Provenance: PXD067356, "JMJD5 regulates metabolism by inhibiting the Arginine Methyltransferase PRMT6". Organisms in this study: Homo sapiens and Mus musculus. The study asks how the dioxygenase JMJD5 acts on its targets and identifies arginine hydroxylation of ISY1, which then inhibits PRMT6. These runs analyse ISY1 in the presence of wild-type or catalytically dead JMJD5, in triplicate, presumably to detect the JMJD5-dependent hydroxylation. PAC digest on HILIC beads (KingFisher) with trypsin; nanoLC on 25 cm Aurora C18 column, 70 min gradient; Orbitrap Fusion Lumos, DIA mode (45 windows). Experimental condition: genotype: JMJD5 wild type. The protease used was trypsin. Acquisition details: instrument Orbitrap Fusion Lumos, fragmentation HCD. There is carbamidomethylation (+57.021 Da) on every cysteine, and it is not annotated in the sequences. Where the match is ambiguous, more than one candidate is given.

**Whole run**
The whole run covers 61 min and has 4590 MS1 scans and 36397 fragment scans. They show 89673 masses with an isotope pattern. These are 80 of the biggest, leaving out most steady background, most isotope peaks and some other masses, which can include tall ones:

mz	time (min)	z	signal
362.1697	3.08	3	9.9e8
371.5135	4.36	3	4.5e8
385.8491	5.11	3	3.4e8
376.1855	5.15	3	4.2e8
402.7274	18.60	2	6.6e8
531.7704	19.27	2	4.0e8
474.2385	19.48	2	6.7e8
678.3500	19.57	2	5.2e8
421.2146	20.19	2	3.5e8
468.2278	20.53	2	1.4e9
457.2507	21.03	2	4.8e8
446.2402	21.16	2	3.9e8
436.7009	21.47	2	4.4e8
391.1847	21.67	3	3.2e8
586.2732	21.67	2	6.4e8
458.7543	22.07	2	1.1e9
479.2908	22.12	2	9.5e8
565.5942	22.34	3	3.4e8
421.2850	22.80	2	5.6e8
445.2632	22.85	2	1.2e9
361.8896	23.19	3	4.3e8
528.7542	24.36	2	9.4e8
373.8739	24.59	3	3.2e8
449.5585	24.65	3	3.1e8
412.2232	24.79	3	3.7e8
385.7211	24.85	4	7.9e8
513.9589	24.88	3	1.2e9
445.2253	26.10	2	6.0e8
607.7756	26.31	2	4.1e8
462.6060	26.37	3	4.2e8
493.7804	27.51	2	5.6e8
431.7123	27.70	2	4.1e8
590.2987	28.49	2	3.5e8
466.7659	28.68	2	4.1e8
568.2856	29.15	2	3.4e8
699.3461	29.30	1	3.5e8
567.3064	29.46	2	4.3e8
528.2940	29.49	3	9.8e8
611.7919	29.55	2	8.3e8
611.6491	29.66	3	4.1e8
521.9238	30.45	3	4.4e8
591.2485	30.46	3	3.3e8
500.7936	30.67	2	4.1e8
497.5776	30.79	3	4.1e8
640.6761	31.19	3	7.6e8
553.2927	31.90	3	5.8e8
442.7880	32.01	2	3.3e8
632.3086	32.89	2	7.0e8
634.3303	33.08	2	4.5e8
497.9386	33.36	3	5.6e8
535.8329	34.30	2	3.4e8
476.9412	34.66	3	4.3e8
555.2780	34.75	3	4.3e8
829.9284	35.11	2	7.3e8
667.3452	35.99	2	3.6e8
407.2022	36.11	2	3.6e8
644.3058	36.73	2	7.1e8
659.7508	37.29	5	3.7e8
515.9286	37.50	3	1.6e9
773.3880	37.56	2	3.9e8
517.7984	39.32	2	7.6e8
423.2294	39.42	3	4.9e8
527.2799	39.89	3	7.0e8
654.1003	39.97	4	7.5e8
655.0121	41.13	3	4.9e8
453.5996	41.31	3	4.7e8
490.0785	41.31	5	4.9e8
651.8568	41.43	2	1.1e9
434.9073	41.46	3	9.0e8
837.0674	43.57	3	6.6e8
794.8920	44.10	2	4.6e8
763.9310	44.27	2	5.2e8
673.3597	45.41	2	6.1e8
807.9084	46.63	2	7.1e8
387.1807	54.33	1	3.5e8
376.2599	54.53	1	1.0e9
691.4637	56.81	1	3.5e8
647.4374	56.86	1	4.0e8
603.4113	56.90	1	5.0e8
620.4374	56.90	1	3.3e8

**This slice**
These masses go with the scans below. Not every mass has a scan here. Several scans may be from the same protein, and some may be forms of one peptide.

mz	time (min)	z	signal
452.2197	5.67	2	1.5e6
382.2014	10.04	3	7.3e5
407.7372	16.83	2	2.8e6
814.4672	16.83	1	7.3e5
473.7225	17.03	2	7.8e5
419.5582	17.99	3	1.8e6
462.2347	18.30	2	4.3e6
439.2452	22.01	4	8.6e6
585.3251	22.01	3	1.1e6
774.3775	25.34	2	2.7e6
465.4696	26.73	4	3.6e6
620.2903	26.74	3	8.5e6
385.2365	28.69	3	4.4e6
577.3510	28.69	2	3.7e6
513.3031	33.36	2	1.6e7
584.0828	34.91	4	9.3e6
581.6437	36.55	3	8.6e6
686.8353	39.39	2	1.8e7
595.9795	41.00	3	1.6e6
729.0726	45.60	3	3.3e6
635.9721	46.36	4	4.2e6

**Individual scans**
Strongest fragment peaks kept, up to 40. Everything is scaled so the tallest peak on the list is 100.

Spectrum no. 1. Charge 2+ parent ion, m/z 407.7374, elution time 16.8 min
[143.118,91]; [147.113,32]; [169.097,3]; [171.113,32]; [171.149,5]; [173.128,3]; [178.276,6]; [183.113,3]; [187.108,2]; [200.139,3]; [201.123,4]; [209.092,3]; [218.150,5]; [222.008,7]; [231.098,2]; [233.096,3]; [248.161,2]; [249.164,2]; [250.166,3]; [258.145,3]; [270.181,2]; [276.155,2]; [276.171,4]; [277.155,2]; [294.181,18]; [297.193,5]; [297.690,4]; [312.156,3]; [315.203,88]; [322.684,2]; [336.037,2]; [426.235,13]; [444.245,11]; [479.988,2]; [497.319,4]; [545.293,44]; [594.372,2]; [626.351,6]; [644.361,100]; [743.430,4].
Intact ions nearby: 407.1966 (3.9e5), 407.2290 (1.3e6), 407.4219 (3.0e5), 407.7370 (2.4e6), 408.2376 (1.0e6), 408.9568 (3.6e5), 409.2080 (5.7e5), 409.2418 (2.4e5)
Peptide matches:
1) AVVTEPAK, 99%
Matched peaks:
* 147.113 = y1
* 218.150 = y2
* 315.203 = y3
* 444.245 = y4
* 545.293 = y5
* 644.361 = y6
* 322.684 = y6^2
* 743.430 = y7
* 171.113 = b2
* 270.181 = b3
* 200.139 = y2-18
* 201.123 = y2-17
* 297.193 = y3-18
* 426.235 = y4-18
* 626.351 = y6-18
* 143.118 = a2
* 169.097 = internal PA
* 231.098 = internal TE

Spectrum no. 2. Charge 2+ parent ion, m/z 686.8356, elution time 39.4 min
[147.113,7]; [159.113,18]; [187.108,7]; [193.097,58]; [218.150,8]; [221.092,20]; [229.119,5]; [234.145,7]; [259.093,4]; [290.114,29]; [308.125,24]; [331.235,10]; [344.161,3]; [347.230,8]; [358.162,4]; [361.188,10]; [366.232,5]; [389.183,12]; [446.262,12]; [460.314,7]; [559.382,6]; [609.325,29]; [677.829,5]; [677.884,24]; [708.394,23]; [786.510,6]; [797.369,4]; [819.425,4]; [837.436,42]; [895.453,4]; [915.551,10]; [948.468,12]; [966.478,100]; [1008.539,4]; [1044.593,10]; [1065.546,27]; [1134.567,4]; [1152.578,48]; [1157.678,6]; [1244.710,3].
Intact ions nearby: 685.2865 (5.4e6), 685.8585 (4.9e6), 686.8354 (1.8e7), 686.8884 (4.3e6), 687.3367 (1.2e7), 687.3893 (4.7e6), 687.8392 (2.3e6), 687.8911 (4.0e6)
Peptide matches:
1) GYSVEEVYDLAK, 99%
Matched peaks:
* 147.113 = y1
* 218.150 = y2
* 331.235 = y3
* 446.262 = y4
* 609.325 = y5
* 708.394 = y6
* 837.436 = y7
* 966.478 = y8
* 1065.546 = y9
* 1152.578 = y10
* 221.092 = b2
* 308.125 = b3
* 819.425 = y7-18
* 948.468 = y8-18
* 1134.567 = y10-18
* 290.114 = b3-18
* 389.183 = b4-18
* 193.097 = a2
* 677.829 = precursor-18^2
* 159.113 = internal SV-28
* 187.108 = internal SV
* 229.119 = internal VE
* 259.093 = internal EE
* 358.162 = internal VEE

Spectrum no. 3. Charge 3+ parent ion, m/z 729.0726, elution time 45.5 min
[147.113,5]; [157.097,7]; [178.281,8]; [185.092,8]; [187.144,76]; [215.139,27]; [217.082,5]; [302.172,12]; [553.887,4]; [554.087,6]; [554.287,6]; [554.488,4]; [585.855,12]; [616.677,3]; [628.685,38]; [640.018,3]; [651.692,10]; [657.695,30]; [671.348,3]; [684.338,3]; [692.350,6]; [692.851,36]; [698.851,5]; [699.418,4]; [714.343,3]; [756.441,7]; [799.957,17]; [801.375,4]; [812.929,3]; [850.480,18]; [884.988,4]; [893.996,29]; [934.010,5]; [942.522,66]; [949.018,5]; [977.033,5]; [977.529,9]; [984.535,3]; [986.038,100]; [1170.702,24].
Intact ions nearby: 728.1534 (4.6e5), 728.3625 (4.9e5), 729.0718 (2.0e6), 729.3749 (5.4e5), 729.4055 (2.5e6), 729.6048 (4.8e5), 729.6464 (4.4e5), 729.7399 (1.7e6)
Peptide matches:
1) TISPSTSNNIPLMRVVQSIK, 90%
Matched peaks:
* 147.113 = y1
* 1170.702 = y10
* 585.855 = y10^2
* 699.418 = y12^2
* 756.441 = y13^2
* 799.957 = y14^2
* 850.480 = y15^2
* 893.996 = y16^2
* 942.522 = y17^2
* 628.685 = y17^3
* 986.038 = y18^2
* 657.695 = y18^3
* 215.139 = b2
* 302.172 = b3
* 884.988 = y16-18^2
* 934.010 = y17-17^2
* 977.033 = y18-18^2
* 977.529 = y18-17^2
* 187.144 = a2
* 157.097 = internal SP-28
* 185.092 = internal SP

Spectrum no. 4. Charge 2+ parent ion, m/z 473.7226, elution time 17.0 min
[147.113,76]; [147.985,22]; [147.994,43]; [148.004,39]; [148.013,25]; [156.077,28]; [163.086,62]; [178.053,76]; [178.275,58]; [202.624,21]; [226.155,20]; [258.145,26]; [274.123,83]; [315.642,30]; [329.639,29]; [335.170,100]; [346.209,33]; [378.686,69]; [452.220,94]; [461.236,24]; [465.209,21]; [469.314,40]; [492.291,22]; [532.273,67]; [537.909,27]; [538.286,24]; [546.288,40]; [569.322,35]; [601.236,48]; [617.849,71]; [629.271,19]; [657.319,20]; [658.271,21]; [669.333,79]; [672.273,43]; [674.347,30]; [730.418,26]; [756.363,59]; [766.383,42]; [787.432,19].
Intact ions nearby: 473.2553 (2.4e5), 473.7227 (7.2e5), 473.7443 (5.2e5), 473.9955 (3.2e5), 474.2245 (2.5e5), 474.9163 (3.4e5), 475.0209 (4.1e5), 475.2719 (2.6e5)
Peptide matches:
1) [Carbamyl]-FSHADAQK, 85%
2) anything else, 15%
Matched peaks:
* 147.113 = y1
* 346.209 = y3
* 461.236 = y4
* 532.273 = y5
* 669.333 = y6
* 335.170 = y6^2
* 756.363 = y7
* 378.686 = y7^2
* 601.236 = b5
* 672.273 = b6
* 258.145 = y2-17
* 163.086 = a1
* 465.209 = precursor-17^2

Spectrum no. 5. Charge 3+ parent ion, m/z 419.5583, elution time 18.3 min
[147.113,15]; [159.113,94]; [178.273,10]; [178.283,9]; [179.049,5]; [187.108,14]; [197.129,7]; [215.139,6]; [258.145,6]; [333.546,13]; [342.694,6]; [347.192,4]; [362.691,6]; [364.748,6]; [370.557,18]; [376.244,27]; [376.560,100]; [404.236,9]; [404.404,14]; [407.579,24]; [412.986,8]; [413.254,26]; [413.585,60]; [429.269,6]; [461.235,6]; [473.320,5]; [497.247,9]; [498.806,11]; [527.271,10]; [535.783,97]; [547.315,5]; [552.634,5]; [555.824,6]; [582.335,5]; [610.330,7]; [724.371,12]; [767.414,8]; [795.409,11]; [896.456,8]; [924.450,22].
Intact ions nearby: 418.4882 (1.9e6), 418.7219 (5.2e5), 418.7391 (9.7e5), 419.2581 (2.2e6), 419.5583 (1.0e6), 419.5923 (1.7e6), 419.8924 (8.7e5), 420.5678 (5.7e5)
Peptide matches:
1) SVPRDQINAEK, 90%
Matched peaks:
* 147.113 = y1
* 347.192 = y3
* 461.235 = y4
* 535.783 = y9^2
* 187.108 = b2
* 258.145 = y2-18
* 527.271 = y9-17^2
* 159.113 = a2
* 497.247 = internal PRDQ
* 610.330 = internal PRDQI
* 724.371 = internal PRDQIN

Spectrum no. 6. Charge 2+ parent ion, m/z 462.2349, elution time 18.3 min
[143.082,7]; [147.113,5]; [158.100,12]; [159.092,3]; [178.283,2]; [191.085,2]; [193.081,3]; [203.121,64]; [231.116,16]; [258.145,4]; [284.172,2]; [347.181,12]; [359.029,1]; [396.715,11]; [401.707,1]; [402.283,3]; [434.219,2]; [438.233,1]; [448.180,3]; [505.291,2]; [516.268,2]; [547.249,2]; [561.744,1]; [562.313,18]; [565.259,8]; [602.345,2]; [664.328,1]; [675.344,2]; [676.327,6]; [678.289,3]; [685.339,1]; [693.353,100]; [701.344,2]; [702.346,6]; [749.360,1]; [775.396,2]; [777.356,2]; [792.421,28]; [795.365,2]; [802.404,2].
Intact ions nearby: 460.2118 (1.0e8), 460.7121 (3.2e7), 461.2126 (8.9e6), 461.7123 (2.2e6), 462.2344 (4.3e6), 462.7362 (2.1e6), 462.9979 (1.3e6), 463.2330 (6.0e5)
Peptide matches:
1) MVMCRVK, 99%
Matched peaks:
* 147.113 = y1
* 402.283 = y3
* 562.313 = y4
* 693.353 = y5
* 347.181 = y5^2
* 792.421 = y6
* 396.715 = y6^2
* 231.116 = b2
* 678.289 = b5
* 777.356 = b6
* 676.327 = y5-17
* 775.396 = y6-17
* 203.121 = a2
* 749.360 = a6
* 448.180 = internal MCR
* 547.249 = internal VMCR

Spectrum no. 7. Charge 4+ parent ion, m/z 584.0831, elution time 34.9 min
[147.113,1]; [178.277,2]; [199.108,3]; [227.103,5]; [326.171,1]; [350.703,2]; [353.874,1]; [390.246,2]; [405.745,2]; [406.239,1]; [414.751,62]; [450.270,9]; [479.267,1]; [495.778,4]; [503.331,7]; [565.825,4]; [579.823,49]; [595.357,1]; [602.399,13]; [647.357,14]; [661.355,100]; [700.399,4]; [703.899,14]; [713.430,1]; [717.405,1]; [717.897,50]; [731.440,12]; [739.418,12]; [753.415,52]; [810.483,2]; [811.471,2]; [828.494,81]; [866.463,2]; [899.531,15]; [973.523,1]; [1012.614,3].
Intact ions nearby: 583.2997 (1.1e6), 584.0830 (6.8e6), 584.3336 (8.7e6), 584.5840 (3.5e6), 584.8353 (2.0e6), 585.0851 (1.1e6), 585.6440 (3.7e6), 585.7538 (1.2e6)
Peptide matches:
1) SFRRSVVGTPAYLAPEVLRSK, 99%
Matched peaks:
* 147.113 = y1
* 390.246 = y3
* 503.331 = y4
* 602.399 = y5
* 731.440 = y6
* 828.494 = y7
* 414.751 = y7^2
* 899.531 = y8
* 450.270 = y8^2
* 1012.614 = y9
* 495.778 = b9^2
* 579.823 = b11^2
* 661.355 = b12^2
* 717.897 = b13^2
* 753.415 = b14^2
* 866.463 = b16^2
* 713.430 = y6-18
* 810.483 = y7-18
* 811.471 = y7-17
* 405.745 = y7-18^2
* 406.239 = y7-17^2
* 973.523 = b9-17
* 199.108 = internal TP
* 227.103 = internal PE
* 326.171 = internal PEV
* 595.357 = internal PEVLR

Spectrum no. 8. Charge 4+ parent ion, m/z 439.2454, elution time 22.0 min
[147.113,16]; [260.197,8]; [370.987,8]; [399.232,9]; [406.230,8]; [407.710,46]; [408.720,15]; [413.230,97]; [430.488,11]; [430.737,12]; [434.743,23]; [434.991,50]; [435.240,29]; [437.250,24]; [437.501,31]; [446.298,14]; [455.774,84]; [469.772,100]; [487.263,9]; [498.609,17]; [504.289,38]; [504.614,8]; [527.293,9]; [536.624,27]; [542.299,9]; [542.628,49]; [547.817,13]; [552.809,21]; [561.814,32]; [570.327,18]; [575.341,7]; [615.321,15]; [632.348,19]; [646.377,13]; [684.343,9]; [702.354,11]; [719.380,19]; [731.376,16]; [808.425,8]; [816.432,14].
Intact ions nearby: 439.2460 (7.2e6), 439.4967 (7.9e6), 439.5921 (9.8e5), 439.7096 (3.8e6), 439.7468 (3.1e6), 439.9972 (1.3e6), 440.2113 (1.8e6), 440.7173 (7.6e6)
Peptide matches:
1) MGRRLPNLPSQSRNK, 99%
Matched peaks:
* 147.113 = y1
* 504.289 = y4
* 632.348 = y5
* 719.380 = y6
* 816.432 = y7
* 408.720 = y7^2
* 413.230 = b7^2
* 469.772 = b8^2
* 561.814 = b10^2
* 498.609 = b13^3
* 536.624 = b14^3
* 487.263 = y4-17
* 615.321 = y5-17
* 702.354 = y6-17
* 808.425 = b7-17
* 552.809 = b10-18^2
* 434.743 = precursor-18^4
* 434.991 = precursor-17^4
* 435.240 = precursor-17^4 isotope

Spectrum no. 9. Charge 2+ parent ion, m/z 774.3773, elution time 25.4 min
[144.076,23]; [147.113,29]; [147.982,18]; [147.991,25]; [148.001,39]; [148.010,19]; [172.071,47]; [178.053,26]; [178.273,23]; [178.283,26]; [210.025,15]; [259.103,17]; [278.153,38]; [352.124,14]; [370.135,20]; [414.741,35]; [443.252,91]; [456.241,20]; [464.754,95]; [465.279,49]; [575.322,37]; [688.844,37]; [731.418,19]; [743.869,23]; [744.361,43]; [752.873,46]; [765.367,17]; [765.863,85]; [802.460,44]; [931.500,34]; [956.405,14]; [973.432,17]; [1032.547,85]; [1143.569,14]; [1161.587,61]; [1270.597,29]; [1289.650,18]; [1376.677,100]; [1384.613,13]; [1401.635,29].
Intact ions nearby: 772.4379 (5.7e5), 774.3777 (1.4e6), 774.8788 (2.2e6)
Peptide matches:
1) [Carbamyl]-QSQETEARPSIMK, 70%
2) anything else, 30%
Matched peaks:
* 147.113 = y1
* 278.153 = y2
* 575.322 = y5
* 731.418 = y6
* 802.460 = y7
* 931.500 = y8
* 1032.547 = y9
* 1161.587 = y10
* 1289.650 = y11
* 1376.677 = y12
* 688.844 = y12^2
* 172.071 = b1
* 259.103 = b2
* 973.432 = b8
* 1270.597 = b11
* 1401.635 = b12
* 370.135 = b3-17
* 956.405 = b8-17
* 1384.613 = b12-17
* 144.076 = a1
* 765.367 = precursor-18^2
* 765.863 = precursor-17^2

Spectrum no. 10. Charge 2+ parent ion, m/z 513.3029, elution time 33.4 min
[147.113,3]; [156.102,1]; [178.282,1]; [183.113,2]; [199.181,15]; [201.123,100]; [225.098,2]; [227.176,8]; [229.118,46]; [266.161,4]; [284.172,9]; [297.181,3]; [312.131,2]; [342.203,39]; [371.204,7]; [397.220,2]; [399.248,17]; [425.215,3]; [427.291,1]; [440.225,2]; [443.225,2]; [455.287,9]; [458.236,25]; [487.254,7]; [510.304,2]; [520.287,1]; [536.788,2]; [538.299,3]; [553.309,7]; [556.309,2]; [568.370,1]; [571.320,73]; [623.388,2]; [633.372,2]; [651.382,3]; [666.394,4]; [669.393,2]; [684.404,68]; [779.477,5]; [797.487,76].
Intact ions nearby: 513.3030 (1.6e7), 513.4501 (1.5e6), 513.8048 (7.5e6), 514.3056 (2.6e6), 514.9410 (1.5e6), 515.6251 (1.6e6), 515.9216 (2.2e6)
Peptide matches:
1) DILILSSHK, 99%
Matched peaks:
* 147.113 = y1
* 284.172 = y2
* 371.204 = y3
* 458.236 = y4
* 571.320 = y5
* 684.404 = y6
* 797.487 = y7
* 399.248 = y7^2
* 229.118 = b2
* 342.203 = b3
* 455.287 = b4
* 568.370 = b5
* 266.161 = y2-18
* 440.225 = y4-18
* 553.309 = y5-18
* 666.394 = y6-18
* 779.477 = y7-18
* 201.123 = a2
* 427.291 = a4
* 199.181 = internal IL-28
* 225.098 = internal SH
* 227.176 = internal IL
* 312.131 = internal SSH
* 425.215 = internal LSSH

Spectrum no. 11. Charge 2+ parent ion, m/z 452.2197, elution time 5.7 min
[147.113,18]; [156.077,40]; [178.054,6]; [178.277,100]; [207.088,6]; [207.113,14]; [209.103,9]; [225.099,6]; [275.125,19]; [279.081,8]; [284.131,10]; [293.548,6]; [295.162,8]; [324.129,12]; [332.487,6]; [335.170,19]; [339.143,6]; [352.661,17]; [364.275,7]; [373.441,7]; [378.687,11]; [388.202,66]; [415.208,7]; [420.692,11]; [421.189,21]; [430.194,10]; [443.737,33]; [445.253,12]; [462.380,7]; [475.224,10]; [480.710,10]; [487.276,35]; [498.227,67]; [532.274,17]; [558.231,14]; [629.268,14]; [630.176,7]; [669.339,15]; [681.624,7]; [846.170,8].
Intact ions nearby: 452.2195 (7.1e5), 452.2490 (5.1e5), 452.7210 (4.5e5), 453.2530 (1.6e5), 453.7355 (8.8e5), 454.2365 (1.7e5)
Against scan 4, this peptide measures about 43.01 Da lighter. Shared peaks include that scan's y1, y5, y6, y6^2 and y7^2. Shifted by that mass: scan 4's b5 to 558.231, b6 to 629.268.
Peptide matches:
1) FSHADAQK, 99%
Matched peaks:
* 147.113 = y1
* 532.274 = y5
* 669.339 = y6
* 335.170 = y6^2
* 378.687 = y7^2
* 558.231 = b5
* 629.268 = b6
* 207.113 = a2

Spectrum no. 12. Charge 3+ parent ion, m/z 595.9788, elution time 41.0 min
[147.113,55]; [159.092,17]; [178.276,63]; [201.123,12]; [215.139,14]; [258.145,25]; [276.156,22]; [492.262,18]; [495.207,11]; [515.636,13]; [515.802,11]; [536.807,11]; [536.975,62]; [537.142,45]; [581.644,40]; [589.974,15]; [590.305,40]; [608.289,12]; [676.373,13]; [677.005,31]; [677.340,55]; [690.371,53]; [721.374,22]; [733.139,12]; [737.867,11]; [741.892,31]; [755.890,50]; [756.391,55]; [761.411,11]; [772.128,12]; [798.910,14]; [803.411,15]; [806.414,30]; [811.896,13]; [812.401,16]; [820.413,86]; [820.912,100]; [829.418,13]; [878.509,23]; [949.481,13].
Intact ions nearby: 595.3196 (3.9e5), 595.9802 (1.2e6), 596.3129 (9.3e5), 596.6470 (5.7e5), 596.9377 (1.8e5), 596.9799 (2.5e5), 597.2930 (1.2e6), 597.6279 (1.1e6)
Peptide matches: not identified

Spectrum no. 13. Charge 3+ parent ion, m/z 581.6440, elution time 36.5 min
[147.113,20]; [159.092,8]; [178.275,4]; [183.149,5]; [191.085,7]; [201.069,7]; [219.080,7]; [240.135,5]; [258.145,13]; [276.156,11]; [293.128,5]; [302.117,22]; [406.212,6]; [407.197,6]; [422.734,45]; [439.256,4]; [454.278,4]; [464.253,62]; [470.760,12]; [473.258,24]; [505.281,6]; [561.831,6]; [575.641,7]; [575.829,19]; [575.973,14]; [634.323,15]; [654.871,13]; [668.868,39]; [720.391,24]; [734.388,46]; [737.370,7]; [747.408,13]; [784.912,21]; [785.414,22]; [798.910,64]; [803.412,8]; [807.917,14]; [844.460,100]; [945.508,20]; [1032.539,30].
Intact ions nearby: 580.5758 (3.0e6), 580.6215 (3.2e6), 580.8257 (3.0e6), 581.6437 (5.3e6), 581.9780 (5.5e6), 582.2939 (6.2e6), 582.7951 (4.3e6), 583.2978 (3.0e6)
Peptide matches:
1) RIPSWSGRPIWMEK, 99%
Matched peaks:
* 147.113 = y1
* 276.156 = y2
* 407.197 = y3
* 803.412 = y6
* 737.370 = y12^2
* 454.278 = b4
* 470.760 = b8^2
* 575.829 = b10^2
* 668.868 = b11^2
* 734.388 = b12^2
* 798.910 = b13^2
* 258.145 = y2-18
* 784.912 = y13-18^2
* 575.641 = precursor-18^3
* 575.973 = precursor-17^3
* 159.092 = immonium W
* 785.414 = y13-18^2 isotope

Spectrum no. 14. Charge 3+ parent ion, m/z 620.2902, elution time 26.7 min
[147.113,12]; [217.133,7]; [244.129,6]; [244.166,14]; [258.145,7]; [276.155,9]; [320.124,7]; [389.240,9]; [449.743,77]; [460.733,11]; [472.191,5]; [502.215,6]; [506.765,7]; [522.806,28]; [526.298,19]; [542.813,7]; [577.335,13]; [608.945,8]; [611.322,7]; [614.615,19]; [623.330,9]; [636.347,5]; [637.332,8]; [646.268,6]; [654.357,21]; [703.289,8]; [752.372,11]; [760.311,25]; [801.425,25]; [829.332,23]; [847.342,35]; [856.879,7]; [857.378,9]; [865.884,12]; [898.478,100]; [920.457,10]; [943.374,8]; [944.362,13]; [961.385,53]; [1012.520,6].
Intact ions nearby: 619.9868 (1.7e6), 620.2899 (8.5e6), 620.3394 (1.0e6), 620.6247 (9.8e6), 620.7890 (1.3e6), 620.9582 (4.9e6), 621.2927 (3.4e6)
Peptide matches:
1) KDEESGGGSNPFQHLEK, 99%
Matched peaks:
* 147.113 = y1
* 276.155 = y2
* 389.240 = y3
* 526.298 = y4
* 654.357 = y5
* 801.425 = y6
* 898.478 = y7
* 449.743 = y7^2
* 1012.520 = y8
* 506.765 = y8^2
* 865.884 = y16^2
* 244.129 = b2
* 502.215 = b4
* 646.268 = b6
* 703.289 = b7
* 760.311 = b8
* 847.342 = b9
* 961.385 = b10
* 856.879 = b16^2
* 258.145 = y2-18
* 636.347 = y5-18
* 637.332 = y5-17
* 857.378 = y16-17^2
* 829.332 = b9-18
* 943.374 = b10-18
* 944.362 = b10-17
* 472.191 = b10-18^2
* 614.615 = precursor-17^3
* 623.330 = internal PFQHL
* 752.372 = internal PFQHLE

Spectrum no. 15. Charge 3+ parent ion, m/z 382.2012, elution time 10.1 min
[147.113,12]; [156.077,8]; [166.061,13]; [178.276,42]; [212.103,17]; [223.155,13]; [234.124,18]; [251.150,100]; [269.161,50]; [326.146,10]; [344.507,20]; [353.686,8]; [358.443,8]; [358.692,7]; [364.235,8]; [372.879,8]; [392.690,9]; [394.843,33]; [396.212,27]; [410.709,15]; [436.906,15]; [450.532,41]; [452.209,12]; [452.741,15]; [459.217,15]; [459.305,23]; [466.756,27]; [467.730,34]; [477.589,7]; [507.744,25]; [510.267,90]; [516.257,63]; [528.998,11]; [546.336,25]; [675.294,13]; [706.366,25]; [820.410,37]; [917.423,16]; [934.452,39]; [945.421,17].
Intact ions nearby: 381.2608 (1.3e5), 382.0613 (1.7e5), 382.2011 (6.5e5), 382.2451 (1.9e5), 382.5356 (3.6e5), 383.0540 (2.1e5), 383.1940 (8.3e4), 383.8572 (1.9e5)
Peptide matches:
1) IPNNCSGVRK, 99%
Matched peaks:
* 147.113 = y1
* 459.305 = y4
* 546.336 = y5
* 706.366 = y6
* 353.686 = y6^2
* 820.410 = y7
* 410.709 = y7^2
* 934.452 = y8
* 467.730 = y8^2
* 516.257 = y9^2
* 344.507 = y9^3
* 917.423 = y8-17
* 459.217 = y8-17^2
* 507.744 = y9-17^2
* 326.146 = internal PNN

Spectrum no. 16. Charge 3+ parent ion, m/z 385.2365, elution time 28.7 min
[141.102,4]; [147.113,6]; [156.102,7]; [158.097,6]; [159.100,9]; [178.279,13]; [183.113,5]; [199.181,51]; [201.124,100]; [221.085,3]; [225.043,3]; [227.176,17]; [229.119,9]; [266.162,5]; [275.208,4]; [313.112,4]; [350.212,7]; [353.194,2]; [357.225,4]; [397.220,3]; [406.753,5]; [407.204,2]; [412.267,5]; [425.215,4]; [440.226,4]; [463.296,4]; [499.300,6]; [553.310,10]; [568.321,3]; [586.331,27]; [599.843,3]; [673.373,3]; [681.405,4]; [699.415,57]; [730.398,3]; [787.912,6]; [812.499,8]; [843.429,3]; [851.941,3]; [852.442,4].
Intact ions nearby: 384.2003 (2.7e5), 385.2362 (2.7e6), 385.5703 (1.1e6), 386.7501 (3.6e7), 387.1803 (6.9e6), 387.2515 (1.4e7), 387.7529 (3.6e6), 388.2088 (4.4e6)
Compared with scan 10, the neutral mass is about 128.10 Da heavier. Recurring here: that scan's b2 and y1. Shifted by that mass: scan 10's y2 to 412.267 (y3 here), y3 to 499.300 (y4 here), y4 to 586.331 (y5 here), y5 to 699.415 (y6 here), y6 to 812.499 (y7 here).
Peptide matches:
1) DILILSSHKK, 99%
Matched peaks:
* 147.113 = y1
* 275.208 = y2
* 412.267 = y3
* 499.300 = y4
* 586.331 = y5
* 699.415 = y6
* 350.212 = y6^2
* 812.499 = y7
* 406.753 = y7^2
* 463.296 = y8^2
* 229.119 = b2
* 568.321 = y5-18
* 681.405 = y6-18
* 201.124 = a2
* 199.181 = internal IL-28
* 227.176 = internal IL
* 266.162 = internal HK
* 353.194 = internal SHK
* 425.215 = internal LSSH
* 440.226 = internal SSHK

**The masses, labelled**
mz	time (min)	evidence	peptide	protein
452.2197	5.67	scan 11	FSHADAQK	ZNF638
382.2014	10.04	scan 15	IPNNCSGVRK	PRKD3
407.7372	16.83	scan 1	AVVTEPAK	ZNF638
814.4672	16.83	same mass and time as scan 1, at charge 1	AVVTEPAK	ZNF638
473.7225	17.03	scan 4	[Carbamyl]-FSHADAQK	ZNF638
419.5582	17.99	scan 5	SVPRDQINAEK	ZNF638
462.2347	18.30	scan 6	MVMCRVK	PRKD3
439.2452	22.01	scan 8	MGRRLPNLPSQSRNK	ZNF638
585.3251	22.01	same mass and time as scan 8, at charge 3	MGRRLPNLPSQSRNK	ZNF638
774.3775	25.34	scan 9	[Carbamyl]-QSQETEARPSIMK (uncertain)	ZNF638, if the peptide is right
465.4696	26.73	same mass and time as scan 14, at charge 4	KDEESGGGSNPFQHLEK	COPG1
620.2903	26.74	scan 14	KDEESGGGSNPFQHLEK	COPG1
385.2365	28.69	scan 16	DILILSSHKK	ZNF638
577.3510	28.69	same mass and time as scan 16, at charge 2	DILILSSHKK	ZNF638
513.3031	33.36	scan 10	DILILSSHK	ZNF638
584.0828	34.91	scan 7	SFRRSVVGTPAYLAPEVLRSK	PRKD3
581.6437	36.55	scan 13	RIPSWSGRPIWMEK	PRKD3
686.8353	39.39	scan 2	GYSVEEVYDLAK	ZNF638
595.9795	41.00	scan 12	unknown	-
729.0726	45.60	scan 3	TISPSTSNNIPLMRVVQSIK	PRKD3
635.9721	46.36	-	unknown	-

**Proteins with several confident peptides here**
- Scans 1, 2, 4, 5, 8, 10, 11 and 16: 7 peptides of Zinc finger protein 638 (ZNF638, Q14966). These scans cover residues 182-196, 396-403, 916-927, 934-943, 1420-1430 and 1867-1874 of its 1978 residues. Scan 9 may belong here too.
- Scans 3, 6, 7, 13 and 15: 5 peptides of Serine/threonine-protein kinase D3 (PRKD3, O94806). These scans cover residues 200-209, 249-269, 389-408 and 731-751 of its 890 residues.